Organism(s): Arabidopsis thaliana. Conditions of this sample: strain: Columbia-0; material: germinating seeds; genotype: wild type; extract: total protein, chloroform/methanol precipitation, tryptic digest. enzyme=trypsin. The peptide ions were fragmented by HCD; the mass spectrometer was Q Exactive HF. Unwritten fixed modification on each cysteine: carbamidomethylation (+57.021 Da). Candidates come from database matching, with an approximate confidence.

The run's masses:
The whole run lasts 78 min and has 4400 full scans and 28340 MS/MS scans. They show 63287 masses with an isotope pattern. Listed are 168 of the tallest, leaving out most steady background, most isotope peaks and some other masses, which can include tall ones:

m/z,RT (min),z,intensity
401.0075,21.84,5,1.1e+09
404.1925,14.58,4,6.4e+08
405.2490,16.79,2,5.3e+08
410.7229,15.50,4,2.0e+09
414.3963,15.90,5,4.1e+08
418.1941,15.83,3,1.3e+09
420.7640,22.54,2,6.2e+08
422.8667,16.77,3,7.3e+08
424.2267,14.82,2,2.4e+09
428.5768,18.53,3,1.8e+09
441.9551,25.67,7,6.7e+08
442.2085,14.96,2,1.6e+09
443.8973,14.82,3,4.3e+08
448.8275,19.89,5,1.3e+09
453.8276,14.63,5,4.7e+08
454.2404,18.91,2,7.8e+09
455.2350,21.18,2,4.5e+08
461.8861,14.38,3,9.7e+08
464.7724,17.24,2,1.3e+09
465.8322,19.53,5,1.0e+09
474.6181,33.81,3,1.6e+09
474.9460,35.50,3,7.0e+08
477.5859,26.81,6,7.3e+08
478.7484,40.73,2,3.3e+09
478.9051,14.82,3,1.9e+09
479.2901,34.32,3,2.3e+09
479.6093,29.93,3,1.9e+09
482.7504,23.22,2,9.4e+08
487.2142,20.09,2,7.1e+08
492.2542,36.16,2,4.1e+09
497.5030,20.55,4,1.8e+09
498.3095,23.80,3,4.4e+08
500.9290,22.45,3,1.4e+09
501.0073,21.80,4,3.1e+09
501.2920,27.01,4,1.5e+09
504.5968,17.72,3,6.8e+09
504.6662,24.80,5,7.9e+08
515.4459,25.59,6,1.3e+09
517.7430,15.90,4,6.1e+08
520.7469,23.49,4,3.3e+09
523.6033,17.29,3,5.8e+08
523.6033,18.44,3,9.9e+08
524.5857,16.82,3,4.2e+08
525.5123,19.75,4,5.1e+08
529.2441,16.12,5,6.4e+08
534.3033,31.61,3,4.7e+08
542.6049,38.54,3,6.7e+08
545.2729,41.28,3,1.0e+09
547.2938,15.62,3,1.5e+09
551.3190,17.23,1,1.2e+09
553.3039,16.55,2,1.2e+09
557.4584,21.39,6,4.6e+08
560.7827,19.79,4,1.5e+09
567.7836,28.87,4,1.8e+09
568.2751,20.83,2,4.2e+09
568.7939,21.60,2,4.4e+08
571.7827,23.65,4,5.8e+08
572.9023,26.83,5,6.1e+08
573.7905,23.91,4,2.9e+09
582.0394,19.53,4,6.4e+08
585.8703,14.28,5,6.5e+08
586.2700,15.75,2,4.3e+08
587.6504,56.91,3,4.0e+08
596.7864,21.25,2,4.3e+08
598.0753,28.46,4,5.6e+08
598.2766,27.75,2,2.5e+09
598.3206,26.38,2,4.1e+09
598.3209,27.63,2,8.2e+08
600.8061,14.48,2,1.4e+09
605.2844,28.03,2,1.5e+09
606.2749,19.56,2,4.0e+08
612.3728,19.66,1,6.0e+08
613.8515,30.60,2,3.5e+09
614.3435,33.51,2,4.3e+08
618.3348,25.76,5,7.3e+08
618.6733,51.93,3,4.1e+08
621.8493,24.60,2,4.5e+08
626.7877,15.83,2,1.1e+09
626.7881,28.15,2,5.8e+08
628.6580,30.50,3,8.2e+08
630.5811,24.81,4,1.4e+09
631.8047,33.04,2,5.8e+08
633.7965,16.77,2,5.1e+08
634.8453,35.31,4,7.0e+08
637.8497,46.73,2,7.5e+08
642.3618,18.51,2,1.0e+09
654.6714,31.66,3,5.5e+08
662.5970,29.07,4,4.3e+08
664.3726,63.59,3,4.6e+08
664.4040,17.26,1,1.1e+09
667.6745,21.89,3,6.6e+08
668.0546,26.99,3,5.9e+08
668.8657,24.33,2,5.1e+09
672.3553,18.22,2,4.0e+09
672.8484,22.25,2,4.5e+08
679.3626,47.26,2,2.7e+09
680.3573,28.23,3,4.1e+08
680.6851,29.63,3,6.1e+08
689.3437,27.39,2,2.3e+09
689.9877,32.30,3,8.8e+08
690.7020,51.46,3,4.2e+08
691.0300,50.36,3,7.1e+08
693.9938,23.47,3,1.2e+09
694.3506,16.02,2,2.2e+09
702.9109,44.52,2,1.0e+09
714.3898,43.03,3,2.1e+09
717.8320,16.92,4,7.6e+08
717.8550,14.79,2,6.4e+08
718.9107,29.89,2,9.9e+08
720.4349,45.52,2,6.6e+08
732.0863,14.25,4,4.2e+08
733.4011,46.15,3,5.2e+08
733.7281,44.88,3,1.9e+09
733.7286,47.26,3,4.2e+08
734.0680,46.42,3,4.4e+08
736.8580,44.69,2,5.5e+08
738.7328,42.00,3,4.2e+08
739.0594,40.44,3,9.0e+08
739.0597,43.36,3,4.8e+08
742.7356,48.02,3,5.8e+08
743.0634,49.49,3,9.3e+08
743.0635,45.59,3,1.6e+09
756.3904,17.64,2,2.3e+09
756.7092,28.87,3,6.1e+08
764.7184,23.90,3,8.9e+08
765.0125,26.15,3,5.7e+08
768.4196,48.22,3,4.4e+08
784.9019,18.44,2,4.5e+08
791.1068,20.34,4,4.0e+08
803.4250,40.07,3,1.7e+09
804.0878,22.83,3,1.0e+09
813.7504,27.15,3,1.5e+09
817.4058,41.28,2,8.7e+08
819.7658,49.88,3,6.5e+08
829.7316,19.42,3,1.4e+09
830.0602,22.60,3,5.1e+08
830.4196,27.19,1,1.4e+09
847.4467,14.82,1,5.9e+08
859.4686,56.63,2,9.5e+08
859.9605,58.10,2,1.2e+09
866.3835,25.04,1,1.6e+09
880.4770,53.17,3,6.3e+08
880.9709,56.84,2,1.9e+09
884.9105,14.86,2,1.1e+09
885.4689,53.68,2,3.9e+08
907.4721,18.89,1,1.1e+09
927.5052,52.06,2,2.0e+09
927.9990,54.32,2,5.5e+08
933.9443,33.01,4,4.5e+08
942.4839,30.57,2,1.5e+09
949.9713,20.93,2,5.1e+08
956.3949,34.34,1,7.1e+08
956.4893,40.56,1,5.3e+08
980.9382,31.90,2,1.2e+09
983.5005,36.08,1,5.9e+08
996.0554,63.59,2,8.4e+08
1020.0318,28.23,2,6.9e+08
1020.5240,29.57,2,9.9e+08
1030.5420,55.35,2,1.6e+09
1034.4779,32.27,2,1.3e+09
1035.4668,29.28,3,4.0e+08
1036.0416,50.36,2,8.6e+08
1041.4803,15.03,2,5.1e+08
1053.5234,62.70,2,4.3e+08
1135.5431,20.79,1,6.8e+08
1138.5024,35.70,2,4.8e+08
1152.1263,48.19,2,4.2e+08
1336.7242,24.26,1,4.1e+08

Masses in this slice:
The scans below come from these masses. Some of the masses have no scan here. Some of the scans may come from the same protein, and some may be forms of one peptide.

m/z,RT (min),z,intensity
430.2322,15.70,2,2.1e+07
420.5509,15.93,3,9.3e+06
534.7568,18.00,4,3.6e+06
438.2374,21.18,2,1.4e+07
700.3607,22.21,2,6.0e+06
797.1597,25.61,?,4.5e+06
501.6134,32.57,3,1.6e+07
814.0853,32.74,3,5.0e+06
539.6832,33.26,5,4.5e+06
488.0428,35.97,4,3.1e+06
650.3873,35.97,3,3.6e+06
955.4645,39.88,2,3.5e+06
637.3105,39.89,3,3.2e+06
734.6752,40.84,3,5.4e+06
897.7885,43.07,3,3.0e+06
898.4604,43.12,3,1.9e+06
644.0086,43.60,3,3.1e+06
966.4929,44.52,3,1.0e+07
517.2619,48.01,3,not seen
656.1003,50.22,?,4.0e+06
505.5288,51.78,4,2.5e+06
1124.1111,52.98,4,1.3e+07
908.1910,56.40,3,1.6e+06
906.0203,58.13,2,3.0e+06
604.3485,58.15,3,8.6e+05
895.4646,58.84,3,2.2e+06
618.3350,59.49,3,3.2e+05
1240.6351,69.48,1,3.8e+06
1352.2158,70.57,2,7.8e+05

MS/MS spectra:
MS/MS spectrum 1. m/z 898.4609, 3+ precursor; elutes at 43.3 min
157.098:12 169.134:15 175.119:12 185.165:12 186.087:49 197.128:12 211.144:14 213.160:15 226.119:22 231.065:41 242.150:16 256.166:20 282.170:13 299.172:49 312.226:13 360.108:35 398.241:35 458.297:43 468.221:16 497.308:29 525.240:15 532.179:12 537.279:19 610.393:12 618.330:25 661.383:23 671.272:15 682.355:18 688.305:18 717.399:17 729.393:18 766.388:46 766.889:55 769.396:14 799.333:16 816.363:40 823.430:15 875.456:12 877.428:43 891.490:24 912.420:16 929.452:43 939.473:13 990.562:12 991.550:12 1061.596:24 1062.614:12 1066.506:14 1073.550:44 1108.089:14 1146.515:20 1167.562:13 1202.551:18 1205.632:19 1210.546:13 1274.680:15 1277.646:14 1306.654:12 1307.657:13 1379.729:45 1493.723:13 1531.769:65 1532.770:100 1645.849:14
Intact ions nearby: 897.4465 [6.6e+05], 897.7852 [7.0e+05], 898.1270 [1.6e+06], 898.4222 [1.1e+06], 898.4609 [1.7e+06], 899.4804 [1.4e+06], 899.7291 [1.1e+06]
Fragment matches:
- 661.38: y6
- 891.49: y8
- 990.56: y9
- 1061.60: y10
- 939.47: y18(2+)
- 157.10: b2
- 256.17: b3
Top candidate: GVVATTDAVEGCTGVNVAVMVGGFPRK via the M+2 peak, probability 85%

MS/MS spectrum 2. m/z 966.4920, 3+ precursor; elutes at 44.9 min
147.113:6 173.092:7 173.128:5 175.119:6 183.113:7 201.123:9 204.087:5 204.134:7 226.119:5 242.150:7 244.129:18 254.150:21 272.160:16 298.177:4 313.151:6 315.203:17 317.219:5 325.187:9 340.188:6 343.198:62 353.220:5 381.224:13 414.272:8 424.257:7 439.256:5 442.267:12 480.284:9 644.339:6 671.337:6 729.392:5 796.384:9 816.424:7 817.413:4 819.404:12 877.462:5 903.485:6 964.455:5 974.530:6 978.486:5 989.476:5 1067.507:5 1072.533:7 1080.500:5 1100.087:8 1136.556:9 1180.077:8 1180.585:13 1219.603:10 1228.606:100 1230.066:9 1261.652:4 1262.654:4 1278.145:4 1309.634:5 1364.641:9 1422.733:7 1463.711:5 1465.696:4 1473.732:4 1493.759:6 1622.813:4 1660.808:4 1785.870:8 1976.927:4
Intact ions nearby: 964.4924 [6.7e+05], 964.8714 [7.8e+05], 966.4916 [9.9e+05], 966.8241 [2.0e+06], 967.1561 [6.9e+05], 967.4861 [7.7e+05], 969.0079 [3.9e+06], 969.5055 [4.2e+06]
Fragment matches:
- 147.11: y1
- 204.13: y2
- 317.22: y3
- 480.28: y4
- 796.38: y8
- 1067.51: y10
- 1180.59: y11
- 1309.63: y12
- 1422.73: y13
- 1493.76: y14
- 1622.81: y15
- 1785.87: y16
- 978.49: y18(2+)
- 1072.53: y20(2+)
- 1136.56: y22(2+)
- 1180.08: y23(2+)
- 1228.61: y24(2+)
- 1278.15: y25(2+)
- 201.12: b2
- 272.16: b3
- 343.20: b4
- 442.27: b5
- 1219.60: y24-H2O(2+)
- 183.11: b2-H2O
- 254.15: b3-H2O
- 325.19: b4-H2O
- 424.26: b5-H2O
- 173.13: a2
- 315.20: a4
- 414.27: a5
- 173.09: internal TA
- 226.12: internal TAA-H2O
- 242.15: internal AAV
- 244.13: internal TAA
- 313.15: internal PSGA
Top candidate: VTAAVPSGASTGIYEALELRDGGSDYLGK, probability 99%

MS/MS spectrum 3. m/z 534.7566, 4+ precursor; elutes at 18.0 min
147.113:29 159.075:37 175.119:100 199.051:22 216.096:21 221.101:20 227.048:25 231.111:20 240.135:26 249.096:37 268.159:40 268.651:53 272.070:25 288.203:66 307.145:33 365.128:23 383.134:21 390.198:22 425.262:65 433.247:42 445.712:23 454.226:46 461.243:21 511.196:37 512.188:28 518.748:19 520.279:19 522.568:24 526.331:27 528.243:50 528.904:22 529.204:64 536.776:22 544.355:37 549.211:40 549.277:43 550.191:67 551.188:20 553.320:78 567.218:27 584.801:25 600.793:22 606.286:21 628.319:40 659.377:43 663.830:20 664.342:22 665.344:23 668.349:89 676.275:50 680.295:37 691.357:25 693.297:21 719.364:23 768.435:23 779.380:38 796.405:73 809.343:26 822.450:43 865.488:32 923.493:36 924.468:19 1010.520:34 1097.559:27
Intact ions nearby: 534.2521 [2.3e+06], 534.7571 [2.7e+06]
Fragment matches:
- 147.11: y1
- 544.36: y4
- 659.38: y5
- 822.45: y6
- 923.49: y7
- 1010.52: y8
- 1097.56: y9
- 549.28: y9(2+)
- 584.80: y10(2+)
- 390.20: y10(3+)
- 628.32: y11(2+)
- 663.83: y12(2+)
- 567.22: b5
- 680.30: b6
- 809.34: b7
- 719.36: y13-H2O(2+)
- 249.10: b2-NH3
- 549.21: b5-H2O
- 550.19: b5-NH3
Top candidate: QHEGDLEASASSTYDLQRK via the M+1 peak, probability 99%

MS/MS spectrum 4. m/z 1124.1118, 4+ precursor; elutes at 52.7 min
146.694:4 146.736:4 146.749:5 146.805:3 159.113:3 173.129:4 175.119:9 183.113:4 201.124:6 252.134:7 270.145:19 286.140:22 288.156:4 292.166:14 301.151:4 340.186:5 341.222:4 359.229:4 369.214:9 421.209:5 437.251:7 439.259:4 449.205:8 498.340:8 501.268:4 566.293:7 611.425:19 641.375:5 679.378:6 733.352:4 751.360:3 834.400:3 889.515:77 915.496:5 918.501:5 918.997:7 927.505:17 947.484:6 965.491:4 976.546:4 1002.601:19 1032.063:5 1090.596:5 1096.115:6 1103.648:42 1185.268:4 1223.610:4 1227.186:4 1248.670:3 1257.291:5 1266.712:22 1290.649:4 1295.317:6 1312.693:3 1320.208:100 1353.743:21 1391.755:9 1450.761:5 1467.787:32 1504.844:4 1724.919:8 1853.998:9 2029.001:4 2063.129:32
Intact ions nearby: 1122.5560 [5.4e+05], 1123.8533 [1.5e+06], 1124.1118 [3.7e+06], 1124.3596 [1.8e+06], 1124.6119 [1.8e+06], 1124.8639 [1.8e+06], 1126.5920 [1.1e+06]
Fragment matches: nothing assigned
Top candidate: no confident match

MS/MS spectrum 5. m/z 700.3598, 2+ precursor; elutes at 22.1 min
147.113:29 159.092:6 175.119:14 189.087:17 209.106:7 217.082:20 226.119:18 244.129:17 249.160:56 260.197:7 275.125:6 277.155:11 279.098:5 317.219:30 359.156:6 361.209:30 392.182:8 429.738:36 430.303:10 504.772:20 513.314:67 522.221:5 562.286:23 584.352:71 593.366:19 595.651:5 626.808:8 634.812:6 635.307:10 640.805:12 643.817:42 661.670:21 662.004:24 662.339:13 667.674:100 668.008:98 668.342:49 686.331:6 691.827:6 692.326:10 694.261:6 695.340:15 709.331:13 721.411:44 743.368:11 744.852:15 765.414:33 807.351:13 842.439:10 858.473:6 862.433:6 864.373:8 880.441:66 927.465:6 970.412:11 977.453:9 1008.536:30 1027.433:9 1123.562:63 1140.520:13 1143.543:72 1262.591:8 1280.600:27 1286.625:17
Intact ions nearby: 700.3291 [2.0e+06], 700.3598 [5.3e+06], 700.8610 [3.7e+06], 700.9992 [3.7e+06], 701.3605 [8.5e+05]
Fragment matches:
- 147.11: y1
- 260.20: y2
- 317.22: y3
- 430.30: y4
- 593.37: y5
- 765.41: y7
- 880.44: y8
- 1008.54: y9
- 504.77: y9(2+)
- 1123.56: y10
- 562.29: y10(2+)
- 1286.63: y11
- 643.82: y11(2+)
- 277.16: b2
- 392.18: b3
- 635.31: b5
- 692.33: b6
- 807.35: b7
- 970.41: b8
- 1140.52: b10
- 862.43: y8-H2O
- 634.81: y11-H2O(2+)
- 249.16: a2
- 359.16: internal DKD
- 522.22: internal YDKD
Top candidate: IYDKDGDYIGIK, probability 99%

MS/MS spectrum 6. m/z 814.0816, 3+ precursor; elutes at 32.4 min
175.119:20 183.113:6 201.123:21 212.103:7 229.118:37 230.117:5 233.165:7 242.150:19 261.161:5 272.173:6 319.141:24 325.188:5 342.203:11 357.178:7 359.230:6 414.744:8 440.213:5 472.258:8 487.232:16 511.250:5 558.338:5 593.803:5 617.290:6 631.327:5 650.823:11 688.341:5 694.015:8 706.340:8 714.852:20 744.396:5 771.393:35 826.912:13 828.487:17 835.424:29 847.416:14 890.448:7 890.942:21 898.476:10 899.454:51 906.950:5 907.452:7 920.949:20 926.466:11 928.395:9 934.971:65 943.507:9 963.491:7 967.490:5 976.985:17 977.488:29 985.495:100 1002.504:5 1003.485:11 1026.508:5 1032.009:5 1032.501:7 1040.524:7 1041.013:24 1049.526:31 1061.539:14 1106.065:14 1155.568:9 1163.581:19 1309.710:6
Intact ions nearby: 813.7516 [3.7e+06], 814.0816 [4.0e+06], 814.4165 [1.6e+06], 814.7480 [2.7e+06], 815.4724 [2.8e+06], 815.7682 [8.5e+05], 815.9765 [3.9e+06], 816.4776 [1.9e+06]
Fragment matches:
- 175.12: y1
- 558.34: y5
- 828.49: y7
- 414.74: y7(2+)
- 943.51: y8
- 472.26: y8(2+)
- 593.80: y10(2+)
- 650.82: y11(2+)
- 714.85: y12(2+)
- 771.39: y13(2+)
- 835.42: y14(2+)
- 899.45: y15(2+)
- 934.97: y16(2+)
- 985.50: y17(2+)
- 1049.53: y18(2+)
- 1106.07: y19(2+)
- 1163.58: y20(2+)
- 229.12: b2
- 342.20: b3
- 1040.52: y9-H2O
- 706.34: y12-NH3(2+)
- 826.91: y14-NH3(2+)
- 890.45: y15-H2O(2+)
- 890.94: y15-NH3(2+)
- 976.99: y17-NH3(2+)
- 1041.01: y18-NH3(2+)
- 201.12: a2
- 242.15: internal LQ
- 357.18: internal DLQ
- 977.49: y17-NH3(2+) M+1
Top candidate: IDLQTAQQLQNQDDNRGNIVR via the M+1 peak, probability 90%

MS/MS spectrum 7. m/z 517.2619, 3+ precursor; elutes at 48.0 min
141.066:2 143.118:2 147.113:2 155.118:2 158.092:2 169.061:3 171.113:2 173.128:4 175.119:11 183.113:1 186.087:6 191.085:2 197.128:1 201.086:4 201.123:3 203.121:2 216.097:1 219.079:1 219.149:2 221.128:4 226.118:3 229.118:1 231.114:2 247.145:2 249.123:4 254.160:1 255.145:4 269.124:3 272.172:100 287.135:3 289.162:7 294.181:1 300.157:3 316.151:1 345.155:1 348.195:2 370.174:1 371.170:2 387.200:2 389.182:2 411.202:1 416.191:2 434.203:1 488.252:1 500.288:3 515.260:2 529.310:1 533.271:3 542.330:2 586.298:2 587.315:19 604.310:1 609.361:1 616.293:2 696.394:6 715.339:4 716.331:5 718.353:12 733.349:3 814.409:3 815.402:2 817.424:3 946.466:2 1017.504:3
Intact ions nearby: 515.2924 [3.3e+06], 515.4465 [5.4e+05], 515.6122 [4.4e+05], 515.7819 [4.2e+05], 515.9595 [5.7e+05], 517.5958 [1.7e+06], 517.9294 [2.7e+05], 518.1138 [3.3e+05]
Fragment matches:
- 175.12: y1
- 272.17: y2
- 387.20: y3
- 500.29: y4
- 587.32: y5
- 718.35: y6
- 817.42: y7
- 946.47: y8
- 1017.50: y9
- 186.09: b2
- 287.14: b3
- 434.20: b4
- 533.27: b5
- 604.31: b6
- 733.35: b7
- 254.16: y2-H2O
- 255.15: y2-NH3
- 370.17: y3-NH3
- 169.06: b2-NH3
- 269.12: b3-H2O
- 416.19: b4-H2O
- 515.26: b5-H2O
- 586.30: b6-H2O
- 715.34: b7-H2O
- 716.33: b7-NH3
- 814.41: b8-H2O
- 815.40: b8-NH3
- 158.09: a2
- 143.12: internal VA-CO
- 171.11: internal VA
- 173.13: internal SL-CO
- 183.11: internal SL-H2O
- 191.09: internal MS-CO
- 201.09: internal AE
- 201.12: internal SL
- 203.12: internal VM-CO
- 216.10: internal NT
- 219.08: internal MS
- 219.15: internal FV-CO
- 221.13: internal TF-CO
- 229.12: internal EV
- 231.11: internal VM
- 247.15: internal FV
- 249.12: internal TF
- 300.16: internal VAE
- 316.15: internal SLD
Top candidate: ANTFVAEVMSLDPR, probability 99%

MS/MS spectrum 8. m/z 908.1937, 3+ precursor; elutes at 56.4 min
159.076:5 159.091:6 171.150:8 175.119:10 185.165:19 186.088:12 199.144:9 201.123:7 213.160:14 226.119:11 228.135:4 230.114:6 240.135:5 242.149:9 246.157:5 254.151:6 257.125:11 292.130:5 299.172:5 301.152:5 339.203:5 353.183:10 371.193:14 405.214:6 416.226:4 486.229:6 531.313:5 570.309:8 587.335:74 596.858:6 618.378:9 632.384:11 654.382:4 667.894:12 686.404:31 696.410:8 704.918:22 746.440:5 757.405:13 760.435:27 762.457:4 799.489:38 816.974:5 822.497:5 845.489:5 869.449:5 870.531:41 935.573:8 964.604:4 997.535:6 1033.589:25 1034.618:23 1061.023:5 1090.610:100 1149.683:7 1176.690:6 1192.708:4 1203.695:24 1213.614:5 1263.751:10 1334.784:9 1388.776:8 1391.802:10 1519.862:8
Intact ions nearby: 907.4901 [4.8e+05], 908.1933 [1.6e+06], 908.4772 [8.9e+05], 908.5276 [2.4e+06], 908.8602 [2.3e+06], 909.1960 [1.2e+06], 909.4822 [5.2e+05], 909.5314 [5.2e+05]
Fragment matches:
- 175.12: y1
- 246.16: y2
- 587.34: y5
- 686.40: y6
- 799.49: y7
- 870.53: y8
- 1033.59: y9
- 1090.61: y10
- 1203.70: y11
- 1388.78: y13
- 1176.69: y23(2+)
- 242.15: b2
- 371.19: b3
- 935.57: b8
- 1192.71: b11
- 596.86: b11(2+)
- 1263.75: b12
- 1334.78: b13
- 667.89: b13(2+)
- 1391.80: b14
- 696.41: b14(2+)
- 1519.86: b15
- 760.44: b15(2+)
- 816.97: b16(2+)
- 845.49: b17(2+)
- 570.31: y5-NH3
- 353.18: b3-H2O
- 159.08: internal TG
- 185.17: internal VL-CO
- 186.09: internal GQ
- 201.12: internal VT
- 213.16: internal VL
- 230.11: internal TGA
- 257.13: internal AGQ
- 292.13: internal GYA
- 299.17: internal GQI
- 301.15: internal TGAA
- 405.21: internal IGYA
Top candidate: [+42.0106]-AKEPVRVLVTGAAGQIGYALVPMIAR, probability 98%

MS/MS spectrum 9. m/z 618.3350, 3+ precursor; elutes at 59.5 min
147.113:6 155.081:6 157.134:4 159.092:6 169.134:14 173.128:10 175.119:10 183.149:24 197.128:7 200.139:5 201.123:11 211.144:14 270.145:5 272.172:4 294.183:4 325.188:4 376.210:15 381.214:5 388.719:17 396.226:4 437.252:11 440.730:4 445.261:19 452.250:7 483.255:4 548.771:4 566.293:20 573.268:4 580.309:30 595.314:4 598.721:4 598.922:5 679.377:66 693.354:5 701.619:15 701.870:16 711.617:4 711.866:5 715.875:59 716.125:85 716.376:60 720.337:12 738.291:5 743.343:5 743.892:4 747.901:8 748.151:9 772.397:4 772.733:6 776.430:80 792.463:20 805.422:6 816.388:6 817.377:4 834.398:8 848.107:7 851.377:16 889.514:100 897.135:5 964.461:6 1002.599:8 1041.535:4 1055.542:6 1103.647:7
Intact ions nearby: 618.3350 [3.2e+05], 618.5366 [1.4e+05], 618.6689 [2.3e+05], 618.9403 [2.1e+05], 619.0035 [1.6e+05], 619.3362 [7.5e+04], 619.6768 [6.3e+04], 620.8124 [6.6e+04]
Fragment matches:
- 147.11: y1
- 294.18: y2
- 381.21: y3
- 452.25: y4
- 580.31: y6
- 679.38: y7
- 776.43: y8
- 388.72: y8(2+)
- 889.51: y9
- 445.26: y9(2+)
- 1002.60: y10
- 573.27: b5
- 720.34: b6
- 851.38: b7
- 964.46: b8
- 157.13: a2
- 169.13: internal PV-CO
- 183.15: internal LP-CO
- 197.13: internal PV
- 211.14: internal LP
- 325.19: internal PVGA
- 396.23: internal PVGAA
- 483.26: internal PVGAAS
Top candidate: LAMQEFMILPVGAASFK, probability 90%

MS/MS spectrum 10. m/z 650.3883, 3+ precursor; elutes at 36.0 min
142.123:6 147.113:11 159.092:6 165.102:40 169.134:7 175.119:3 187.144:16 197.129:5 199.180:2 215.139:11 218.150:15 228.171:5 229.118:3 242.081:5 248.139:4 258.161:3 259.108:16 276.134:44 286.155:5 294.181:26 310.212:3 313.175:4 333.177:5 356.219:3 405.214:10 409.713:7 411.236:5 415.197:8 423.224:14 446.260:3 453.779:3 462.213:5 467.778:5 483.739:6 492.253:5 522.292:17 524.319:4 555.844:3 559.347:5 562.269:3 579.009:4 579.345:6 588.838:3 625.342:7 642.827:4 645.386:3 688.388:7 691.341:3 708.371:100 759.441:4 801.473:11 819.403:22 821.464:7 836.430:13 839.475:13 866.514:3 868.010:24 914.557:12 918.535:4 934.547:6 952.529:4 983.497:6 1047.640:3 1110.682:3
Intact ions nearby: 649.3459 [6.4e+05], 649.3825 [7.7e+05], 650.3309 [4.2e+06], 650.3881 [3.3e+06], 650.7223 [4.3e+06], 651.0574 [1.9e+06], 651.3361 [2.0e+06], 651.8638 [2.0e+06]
Fragment matches:
- 147.11: y1
- 218.15: y2
- 333.18: y3
- 446.26: y4
- 559.35: y5
- 688.39: y6
- 801.47: y7
- 914.56: y8
- 1110.68: y10
- 555.84: y10(2+)
- 868.01: y16(2+)
- 579.01: y16(3+)
- 918.54: y17(2+)
- 215.14: b2
- 839.48: b8
- 197.13: b2-H2O
- 294.18: b3-H2O
- 821.46: b8-H2O
- 411.24: b8-H2O(2+)
- 187.14: a2
- 310.21: internal PVL
- 356.22: internal LIE
- 625.34: internal PARDGK
- 579.35: y16(3+) M+1
Top candidate: ITPARDGKPVLIELIDAK, probability 99%

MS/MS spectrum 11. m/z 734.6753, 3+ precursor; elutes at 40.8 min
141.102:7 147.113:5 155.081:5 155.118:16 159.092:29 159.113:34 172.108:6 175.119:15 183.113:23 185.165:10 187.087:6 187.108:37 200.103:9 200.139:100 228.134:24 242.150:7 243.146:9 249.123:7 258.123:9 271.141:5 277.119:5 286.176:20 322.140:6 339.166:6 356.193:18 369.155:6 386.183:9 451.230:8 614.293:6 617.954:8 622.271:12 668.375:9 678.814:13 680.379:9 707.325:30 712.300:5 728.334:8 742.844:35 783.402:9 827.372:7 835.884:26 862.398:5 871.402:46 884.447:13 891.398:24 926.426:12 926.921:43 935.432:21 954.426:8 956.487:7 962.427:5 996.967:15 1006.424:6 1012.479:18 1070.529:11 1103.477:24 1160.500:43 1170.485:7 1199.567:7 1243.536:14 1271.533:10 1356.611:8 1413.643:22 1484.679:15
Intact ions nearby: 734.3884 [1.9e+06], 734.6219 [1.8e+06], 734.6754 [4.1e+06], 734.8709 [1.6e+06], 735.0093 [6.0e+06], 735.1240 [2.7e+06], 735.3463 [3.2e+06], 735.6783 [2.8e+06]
Fragment matches: nothing assigned
Top candidate: no peptide assigned

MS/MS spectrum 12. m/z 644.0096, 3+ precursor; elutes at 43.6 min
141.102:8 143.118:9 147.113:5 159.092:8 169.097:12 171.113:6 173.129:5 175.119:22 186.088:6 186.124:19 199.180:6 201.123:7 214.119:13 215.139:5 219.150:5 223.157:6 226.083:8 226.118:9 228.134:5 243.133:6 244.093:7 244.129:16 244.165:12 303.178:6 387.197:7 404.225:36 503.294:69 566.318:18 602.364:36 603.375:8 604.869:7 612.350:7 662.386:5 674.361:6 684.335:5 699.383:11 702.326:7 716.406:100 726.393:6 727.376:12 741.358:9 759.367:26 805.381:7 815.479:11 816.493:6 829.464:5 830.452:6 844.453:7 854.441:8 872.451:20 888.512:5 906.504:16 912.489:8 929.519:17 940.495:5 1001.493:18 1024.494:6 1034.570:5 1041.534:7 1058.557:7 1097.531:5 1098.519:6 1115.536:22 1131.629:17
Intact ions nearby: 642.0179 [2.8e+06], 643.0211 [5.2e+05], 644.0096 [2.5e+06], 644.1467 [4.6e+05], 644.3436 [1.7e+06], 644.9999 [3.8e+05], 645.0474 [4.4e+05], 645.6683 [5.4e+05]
Fragment matches:
- 175.12: y1
- 303.18: y2
- 404.23: y3
- 503.29: y4
- 602.36: y5
- 716.41: y6
- 815.48: y7
- 929.52: y8
- 1058.56: y9
- 169.10: b2
- 759.37: b8
- 872.45: b9
- 1001.49: b10
- 1115.54: b11
- 387.20: y3-NH3
- 699.38: y6-NH3
- 912.49: y8-NH3
- 1041.53: y9-NH3
- 684.34: b7-H2O
- 741.36: b8-H2O
- 854.44: b9-H2O
- 1097.53: b11-H2O
- 1098.52: b11-NH3
- 141.10: a2
- 844.45: a9
- 143.12: internal GL-CO
- 171.11: internal GL
- 173.13: internal VT-CO
- 186.12: internal NV-CO
- 201.12: internal VT
- 214.12: internal NV
- 215.14: internal LE-CO
- 226.08: internal EN-H2O
- 228.13: internal GLG
- 243.13: internal LE
- 244.09: internal EN
Top candidate: APFTN[+0.9840]GLGLENVNVVTQR, probability 90%

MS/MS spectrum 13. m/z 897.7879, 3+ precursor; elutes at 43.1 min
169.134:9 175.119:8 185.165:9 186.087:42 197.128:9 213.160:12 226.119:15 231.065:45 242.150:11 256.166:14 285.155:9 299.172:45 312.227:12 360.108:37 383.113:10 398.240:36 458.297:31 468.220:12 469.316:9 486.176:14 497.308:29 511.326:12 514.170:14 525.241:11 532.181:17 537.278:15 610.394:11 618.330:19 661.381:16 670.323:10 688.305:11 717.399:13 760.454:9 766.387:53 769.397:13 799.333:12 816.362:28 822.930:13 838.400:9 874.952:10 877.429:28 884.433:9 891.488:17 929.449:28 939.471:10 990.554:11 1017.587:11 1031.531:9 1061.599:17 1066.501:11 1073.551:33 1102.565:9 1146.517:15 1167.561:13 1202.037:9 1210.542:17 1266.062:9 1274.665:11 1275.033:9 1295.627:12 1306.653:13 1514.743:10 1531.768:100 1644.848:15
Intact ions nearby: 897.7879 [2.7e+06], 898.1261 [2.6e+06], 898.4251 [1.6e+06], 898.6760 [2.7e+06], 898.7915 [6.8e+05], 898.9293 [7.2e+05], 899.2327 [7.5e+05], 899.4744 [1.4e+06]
Fragment matches:
- 661.38: y6
- 760.45: y7
- 891.49: y8
- 990.55: y9
- 1061.60: y10
- 874.95: y17(2+)
- 939.47: y18(2+)
- 256.17: b3
Top candidate: GVVATTDAVEGCTGVNVAVMVGGFPRK, probability 90%

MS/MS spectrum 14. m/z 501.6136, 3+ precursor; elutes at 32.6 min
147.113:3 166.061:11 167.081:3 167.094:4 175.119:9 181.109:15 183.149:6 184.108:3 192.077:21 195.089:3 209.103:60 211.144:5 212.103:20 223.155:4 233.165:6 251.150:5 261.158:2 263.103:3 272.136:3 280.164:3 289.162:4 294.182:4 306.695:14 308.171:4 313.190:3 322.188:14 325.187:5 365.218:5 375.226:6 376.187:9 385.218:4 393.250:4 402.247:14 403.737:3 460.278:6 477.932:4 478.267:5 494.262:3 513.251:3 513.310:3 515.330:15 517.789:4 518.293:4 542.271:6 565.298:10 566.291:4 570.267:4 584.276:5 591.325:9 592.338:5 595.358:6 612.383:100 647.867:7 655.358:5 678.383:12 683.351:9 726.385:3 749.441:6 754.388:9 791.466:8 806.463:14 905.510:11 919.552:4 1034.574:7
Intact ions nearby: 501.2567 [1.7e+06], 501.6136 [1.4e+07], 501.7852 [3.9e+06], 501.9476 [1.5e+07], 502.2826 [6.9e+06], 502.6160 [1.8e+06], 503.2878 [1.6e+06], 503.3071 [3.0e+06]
Fragment matches:
- 175.12: y1
- 289.16: y2
- 402.25: y3
- 515.33: y4
- 612.38: y5
- 306.70: y5(2+)
- 749.44: y6
- 375.23: y6(2+)
- 806.46: y7
- 403.74: y7(2+)
- 919.55: y8
- 460.28: y8(2+)
- 1034.57: y9
- 517.79: y9(2+)
- 591.33: y10(2+)
- 647.87: y11(2+)
- 477.93: y12(3+)
- 209.10: b2
- 322.19: b3
- 754.39: b7
- 272.14: y2-NH3
- 385.22: y3-NH3
- 595.36: y5-NH3
- 181.11: a2
- 167.09: internal GH-CO
- 183.15: internal PL-CO
- 195.09: internal GH
- 211.14: internal PL
- 223.16: internal HL-CO
- 233.17: internal LF-CO
- 251.15: internal HL
- 261.16: internal LF
- 263.10: internal FD
- 308.17: internal LGH
- 376.19: internal LFD
- 478.27: y12(3+) M+1
- 518.29: y9(2+) M+1
Top candidate: AHLFDLGHPLLNR, probability 99%

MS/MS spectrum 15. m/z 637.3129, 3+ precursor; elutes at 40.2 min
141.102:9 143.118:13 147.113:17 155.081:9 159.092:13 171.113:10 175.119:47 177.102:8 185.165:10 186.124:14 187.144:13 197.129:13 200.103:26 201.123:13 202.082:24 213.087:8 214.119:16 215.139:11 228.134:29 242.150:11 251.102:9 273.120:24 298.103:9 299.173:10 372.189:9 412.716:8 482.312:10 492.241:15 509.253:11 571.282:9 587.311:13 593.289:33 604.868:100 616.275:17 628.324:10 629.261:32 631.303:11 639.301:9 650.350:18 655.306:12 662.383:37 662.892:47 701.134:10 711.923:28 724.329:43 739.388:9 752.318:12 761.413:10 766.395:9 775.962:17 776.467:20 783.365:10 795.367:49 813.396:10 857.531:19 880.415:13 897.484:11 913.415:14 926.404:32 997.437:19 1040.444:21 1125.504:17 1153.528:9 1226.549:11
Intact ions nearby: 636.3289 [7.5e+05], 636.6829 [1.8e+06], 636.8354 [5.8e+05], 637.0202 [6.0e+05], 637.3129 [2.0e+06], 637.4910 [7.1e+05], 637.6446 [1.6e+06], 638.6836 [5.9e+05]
Fragment matches:
- 175.12: y1
- 492.24: y4
- 593.29: y5
- 724.33: y6
- 795.37: y7
- 926.40: y8
- 997.44: y9
- 1125.50: y11
- 1226.55: y12
- 202.08: b2
- 273.12: b3
- 372.19: b4
- 571.28: b7
- 631.30: precursor-H2O(3+)
- 200.10: internal AGA
- 228.13: internal VAG
- 242.15: internal AVA
- 299.17: internal AVAG
Top candidate: NSAVAGALTGAAMAMTTSER, probability 99%

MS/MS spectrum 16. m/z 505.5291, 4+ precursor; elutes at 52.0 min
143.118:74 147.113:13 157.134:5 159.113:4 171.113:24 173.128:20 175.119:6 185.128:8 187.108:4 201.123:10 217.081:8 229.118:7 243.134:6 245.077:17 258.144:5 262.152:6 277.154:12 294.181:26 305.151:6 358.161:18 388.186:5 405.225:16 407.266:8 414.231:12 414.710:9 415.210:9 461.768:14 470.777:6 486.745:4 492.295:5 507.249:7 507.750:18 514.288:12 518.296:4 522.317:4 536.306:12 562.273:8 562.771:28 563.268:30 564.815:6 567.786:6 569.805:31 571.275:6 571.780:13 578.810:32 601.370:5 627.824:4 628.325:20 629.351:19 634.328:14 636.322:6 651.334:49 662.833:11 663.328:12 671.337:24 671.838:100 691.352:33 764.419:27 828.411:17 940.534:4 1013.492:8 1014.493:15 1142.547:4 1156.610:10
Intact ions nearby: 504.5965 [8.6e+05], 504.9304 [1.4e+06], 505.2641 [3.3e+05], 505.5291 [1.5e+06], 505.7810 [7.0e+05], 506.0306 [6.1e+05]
Fragment matches:
- 147.11: y1
- 294.18: y2
- 407.27: y3
- 536.31: y4
- 651.33: y5
- 764.42: y6
- 185.13: b2
- 492.30: b5
- 629.35: b6
- 414.23: b8(2+)
- 940.53: b9
- 470.78: b9(2+)
- 514.29: b10(2+)
- 1156.61: b11
- 578.81: b11(2+)
- 277.15: y2-NH3
- 518.30: y4-H2O
- 405.23: b8-H2O(2+)
- 461.77: b9-H2O(2+)
- 569.81: b11-H2O(2+)
- 157.13: a2
- 358.16: internal LDE
Top candidate: LAVHAHPTLSEVLDELFK, probability 99%
Apparently also in the isolation window: AVSLQGQHGPFQSR (3+), giving b2 171.11, y1 175.12, b3 258.14, y2 262.15, y5 634.33, y6 691.35, y7 828.41, y9 1013.49

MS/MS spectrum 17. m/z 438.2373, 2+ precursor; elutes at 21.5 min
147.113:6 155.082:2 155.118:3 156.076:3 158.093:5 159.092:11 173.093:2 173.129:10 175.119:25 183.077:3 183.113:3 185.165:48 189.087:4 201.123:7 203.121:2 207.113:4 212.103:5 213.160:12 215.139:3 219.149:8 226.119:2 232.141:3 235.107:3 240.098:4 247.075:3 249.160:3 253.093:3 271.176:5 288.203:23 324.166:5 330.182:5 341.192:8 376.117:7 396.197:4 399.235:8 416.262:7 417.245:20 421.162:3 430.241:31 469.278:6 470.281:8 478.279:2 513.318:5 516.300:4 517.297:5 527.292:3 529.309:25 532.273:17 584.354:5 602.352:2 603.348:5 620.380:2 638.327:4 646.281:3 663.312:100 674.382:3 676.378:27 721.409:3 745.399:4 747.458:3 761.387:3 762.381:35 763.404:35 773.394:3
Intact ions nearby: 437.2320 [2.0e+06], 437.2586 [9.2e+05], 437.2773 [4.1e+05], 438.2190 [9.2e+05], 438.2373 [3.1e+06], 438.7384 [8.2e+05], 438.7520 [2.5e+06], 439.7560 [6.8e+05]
Fragment matches:
- 175.12: y1
- 288.20: y2
- 417.25: y3
- 532.27: y4
- 663.31: y5
- 762.38: y6
- 213.16: b2
- 158.09: y1-NH3
- 271.18: y2-NH3
- 399.24: y3-H2O
- 646.28: y5-NH3
- 185.17: a2
- 247.08: internal MD
- 376.12: internal MDE
Top candidate: IVMDEIR, probability 99%

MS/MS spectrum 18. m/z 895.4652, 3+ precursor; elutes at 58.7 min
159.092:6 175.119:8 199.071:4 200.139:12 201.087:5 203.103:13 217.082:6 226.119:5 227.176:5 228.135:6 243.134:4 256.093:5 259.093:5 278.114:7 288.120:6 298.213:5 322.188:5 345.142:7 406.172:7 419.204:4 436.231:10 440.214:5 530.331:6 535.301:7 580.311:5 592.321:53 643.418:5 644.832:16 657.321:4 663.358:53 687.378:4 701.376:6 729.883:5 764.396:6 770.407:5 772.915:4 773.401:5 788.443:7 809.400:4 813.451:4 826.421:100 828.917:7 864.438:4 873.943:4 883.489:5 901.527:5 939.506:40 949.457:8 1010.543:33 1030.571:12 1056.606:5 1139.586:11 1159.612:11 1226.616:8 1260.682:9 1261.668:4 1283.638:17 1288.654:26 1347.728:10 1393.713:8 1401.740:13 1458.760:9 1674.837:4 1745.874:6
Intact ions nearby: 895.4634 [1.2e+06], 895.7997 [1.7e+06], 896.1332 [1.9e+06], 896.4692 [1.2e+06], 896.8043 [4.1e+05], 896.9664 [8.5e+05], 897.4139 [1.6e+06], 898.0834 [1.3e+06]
Fragment matches:
- 175.12: y1
- 322.19: y2
- 436.23: y3
- 535.30: y4
- 592.32: y5
- 663.36: y6
- 826.42: y7
- 939.51: y8
- 1010.54: y9
- 1139.59: y10
- 1226.62: y11
- 1283.64: y12
- 278.11: b2
- 406.17: b3
- 788.44: b6
- 901.53: b7
- 1030.57: b8
- 1159.61: b9
- 580.31: b9(2+)
- 1288.65: b10
- 644.83: b10(2+)
- 1401.74: b11
- 701.38: b11(2+)
- 1458.76: b12
- 729.88: b12(2+)
- 773.40: b13(2+)
- 1674.84: b14
- 1745.87: b15
- 419.20: y3-NH3
- 809.40: y7-NH3
- 764.40: b13-H2O(2+)
- 828.92: b14-H2O(2+)
- 864.44: b15-H2O(2+)
- 199.07: internal SE-H2O
- 201.09: internal EA
- 217.08: internal SE
- 227.18: internal LL
- 228.14: internal AGV
- 243.13: internal IE
- 259.09: internal EE
- 288.12: internal SEA
- 345.14: internal GSEA
Top candidate: YNQLLRIEEELGSEAIYAGVNFR, probability 99%

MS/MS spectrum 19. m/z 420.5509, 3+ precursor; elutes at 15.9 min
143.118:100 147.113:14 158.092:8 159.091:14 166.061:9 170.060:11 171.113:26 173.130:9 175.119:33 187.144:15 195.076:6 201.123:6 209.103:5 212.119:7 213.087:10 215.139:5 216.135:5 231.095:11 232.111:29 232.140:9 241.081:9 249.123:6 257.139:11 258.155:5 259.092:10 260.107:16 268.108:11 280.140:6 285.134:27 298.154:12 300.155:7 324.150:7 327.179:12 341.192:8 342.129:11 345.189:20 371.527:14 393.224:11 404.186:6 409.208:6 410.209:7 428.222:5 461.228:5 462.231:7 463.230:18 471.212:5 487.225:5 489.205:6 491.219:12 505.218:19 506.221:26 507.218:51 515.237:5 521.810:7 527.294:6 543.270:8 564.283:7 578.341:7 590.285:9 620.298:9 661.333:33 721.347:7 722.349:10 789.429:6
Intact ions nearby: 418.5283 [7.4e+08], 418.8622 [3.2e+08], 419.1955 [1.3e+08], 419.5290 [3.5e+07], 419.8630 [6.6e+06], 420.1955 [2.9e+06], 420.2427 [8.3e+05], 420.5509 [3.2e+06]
Fragment matches:
- 147.11: y1
- 463.23: y4
- 564.28: y5
- 661.33: y6
- 789.43: y7
- 371.53: y9(3+)
- 285.13: b2
- 471.21: b3
- 300.16: b4(2+)
- 257.14: a2
- 159.09: W immonium
Top candidate: FHWKPTCGVK, probability 99%

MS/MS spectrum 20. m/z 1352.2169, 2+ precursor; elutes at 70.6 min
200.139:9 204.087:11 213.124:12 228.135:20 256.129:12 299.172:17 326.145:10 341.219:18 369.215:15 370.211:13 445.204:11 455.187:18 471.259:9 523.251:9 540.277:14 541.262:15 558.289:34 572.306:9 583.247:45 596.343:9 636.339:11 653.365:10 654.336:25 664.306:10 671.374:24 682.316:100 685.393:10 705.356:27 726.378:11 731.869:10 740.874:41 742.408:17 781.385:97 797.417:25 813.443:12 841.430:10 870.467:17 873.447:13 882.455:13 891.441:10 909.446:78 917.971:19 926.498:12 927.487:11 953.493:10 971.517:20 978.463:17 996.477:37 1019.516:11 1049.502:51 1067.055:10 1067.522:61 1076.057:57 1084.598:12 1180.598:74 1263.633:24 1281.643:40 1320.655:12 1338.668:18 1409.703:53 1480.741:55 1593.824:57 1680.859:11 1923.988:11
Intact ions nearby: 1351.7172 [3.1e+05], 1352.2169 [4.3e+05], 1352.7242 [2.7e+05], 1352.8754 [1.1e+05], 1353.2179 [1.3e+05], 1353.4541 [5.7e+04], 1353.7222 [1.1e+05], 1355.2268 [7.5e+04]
Fragment matches:
- 326.15: b3
- 455.19: b4
- 583.25: b5
- 682.32: b6
- 781.39: b7
- 909.45: b8
- 996.48: b9
- 1067.52: b10
- 1180.60: b11
- 1281.64: b12
- 1338.67: b13
- 1409.70: b14
- 705.36: b14(2+)
- 1480.74: b15
- 740.87: b15(2+)
- 1593.82: b16
- 797.42: b16(2+)
- 1680.86: b17
- 1923.99: b20
- 1019.52: b21(2+)
- 1076.06: b22(2+)
- 664.31: b6-H2O
- 978.46: b9-H2O
- 1049.50: b10-H2O
- 1263.63: b12-H2O
- 1320.66: b13-H2O
- 731.87: b15-H2O(2+)
- 882.46: b18-H2O(2+)
- 917.97: b19-H2O(2+)
- 953.49: b20-H2O(2+)
- 1067.06: b22-H2O(2+)
- 200.14: internal QV-CO
- 228.14: internal QV
- 299.17: internal ANL
- 341.22: internal NLL
- 370.21: internal AANL
Top candidate: TSHEQVVQSALTGAAISTAANLLSSVF via the M+1 peak, probability 99%

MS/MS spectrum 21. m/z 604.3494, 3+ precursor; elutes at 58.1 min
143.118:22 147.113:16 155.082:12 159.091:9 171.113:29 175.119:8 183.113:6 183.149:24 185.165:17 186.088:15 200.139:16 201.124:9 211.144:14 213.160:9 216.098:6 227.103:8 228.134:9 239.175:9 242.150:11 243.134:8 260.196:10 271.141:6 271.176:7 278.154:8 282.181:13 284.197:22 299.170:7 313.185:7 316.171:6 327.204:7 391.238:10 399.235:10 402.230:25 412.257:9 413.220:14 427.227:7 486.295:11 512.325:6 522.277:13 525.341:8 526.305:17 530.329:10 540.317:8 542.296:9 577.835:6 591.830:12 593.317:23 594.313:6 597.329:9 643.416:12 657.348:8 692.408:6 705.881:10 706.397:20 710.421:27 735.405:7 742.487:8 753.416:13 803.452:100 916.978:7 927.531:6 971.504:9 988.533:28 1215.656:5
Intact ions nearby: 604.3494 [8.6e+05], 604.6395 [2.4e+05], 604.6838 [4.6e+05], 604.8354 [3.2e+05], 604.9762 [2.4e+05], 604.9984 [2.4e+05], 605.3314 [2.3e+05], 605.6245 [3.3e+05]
Fragment matches:
- 147.11: y1
- 278.15: y2
- 391.24: y3
- 522.28: y4
- 593.32: y5
- 706.40: y6
- 803.45: y7
- 402.23: y7(2+)
- 988.53: y9
- 1215.66: y12
- 171.11: b2
- 284.20: b3
- 525.34: b6
- 710.42: b9
- 971.50: y9-NH3
- 692.41: b9-H2O
- 143.12: a2
- 183.15: internal PL-CO
- 186.09: internal GQ
- 211.14: internal PL
- 228.13: internal GGI
- 242.15: internal LGA
- 282.18: internal PLA
- 299.17: internal IGQ
- 313.19: internal LGAA
- 316.17: internal LAM
- 413.22: internal PLAM
- 526.31: internal PLAML
- 657.35: internal PLAMLM
Top candidate: VAILGAAGGIGQPLAMLMK, probability 99%

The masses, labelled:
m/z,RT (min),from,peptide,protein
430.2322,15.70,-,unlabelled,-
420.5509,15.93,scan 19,FHWKPTCGVK,CAT2
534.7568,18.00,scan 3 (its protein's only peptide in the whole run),QHEGDLEASASSTYDLQRK via the M+1 peak,RPP3B (rests on one peptide)
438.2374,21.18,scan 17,IVMDEIR,OEP162
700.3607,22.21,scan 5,IYDKDGDYIGIK,PLAT1
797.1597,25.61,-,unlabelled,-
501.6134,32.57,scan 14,AHLFDLGHPLLNR,OEP162
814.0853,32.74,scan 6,IDLQTAQQLQNQDDNRGNIVR via the M+1 peak,CRA1
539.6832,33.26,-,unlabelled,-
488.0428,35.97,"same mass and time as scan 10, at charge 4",ITPARDGKPVLIELIDAK,LPD1
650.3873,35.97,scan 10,ITPARDGKPVLIELIDAK,LPD1
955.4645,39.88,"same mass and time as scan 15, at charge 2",NSAVAGALTGAAMAMTTSER,OEP162
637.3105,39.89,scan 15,NSAVAGALTGAAMAMTTSER,OEP162
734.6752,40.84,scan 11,unlabelled,-
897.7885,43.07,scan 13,GVVATTDAVEGCTGVNVAVMVGGFPRK,MDH1
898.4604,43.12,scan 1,GVVATTDAVEGCTGVNVAVMVGGFPRK via the M+2 peak,MDH1
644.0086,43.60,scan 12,APFTN[+0.9840]GLGLENVNVVTQR,LPD1
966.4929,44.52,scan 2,VTAAVPSGASTGIYEALELRDGGSDYLGK,ENO2
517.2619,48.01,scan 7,ANTFVAEVMSLDPR,PMDH1
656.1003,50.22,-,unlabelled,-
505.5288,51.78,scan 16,LAVHAHPTLSEVLDELFK,LPD1
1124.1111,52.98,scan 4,unlabelled,-
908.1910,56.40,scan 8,[+42.0106]-AKEPVRVLVTGAAGQIGYALVPMIAR,MDH1 (or a close relative)
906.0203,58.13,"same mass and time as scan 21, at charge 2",VAILGAAGGIGQPLAMLMK,PMDH1
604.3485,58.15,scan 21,VAILGAAGGIGQPLAMLMK,PMDH1
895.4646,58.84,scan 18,YNQLLRIEEELGSEAIYAGVNFR,ENO2
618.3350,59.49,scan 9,LAMQEFMILPVGAASFK,ENO2
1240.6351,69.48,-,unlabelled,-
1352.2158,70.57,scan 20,TSHEQVVQSALTGAAISTAANLLSSVF via the M+1 peak,OEP162

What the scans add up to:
- Scans 1, 8 and 13: 2 peptides of Malate dehydrogenase 1, cytoplasmic (MDH1, P93819). These scans cover residues 2-27 and 68-94 of its 332 residues. 1 of the peptides could also come from a close relative.
- Scans 2, 9 and 18: 3 peptides of Bifunctional enolase 2/transcriptional activator (ENO2, P25696). These scans cover residues 33-61, 168-184 and 416-438 of its 444 residues.
- Scans 7 and 21: 2 peptides of Malate dehydrogenase 1, peroxisomal (PMDH1, O82399). These scans cover residues 45-63 and 195-208 of its 354 residues.
- Scans 10, 12 and 16: 3 peptides of Dihydrolipoyl dehydrogenase 1, chloroplastic (LPD1, A8MS68). These scans cover residues 322-339, 359-376 and 534-551 of its 623 residues.
- Scans 14, 15, 17 and 20: 4 peptides of Outer envelope pore protein 16-2, chloroplastic (OEP162, Q0WMZ5). These scans cover residues 8-14, 19-31 and 132-178 of its 178 residues.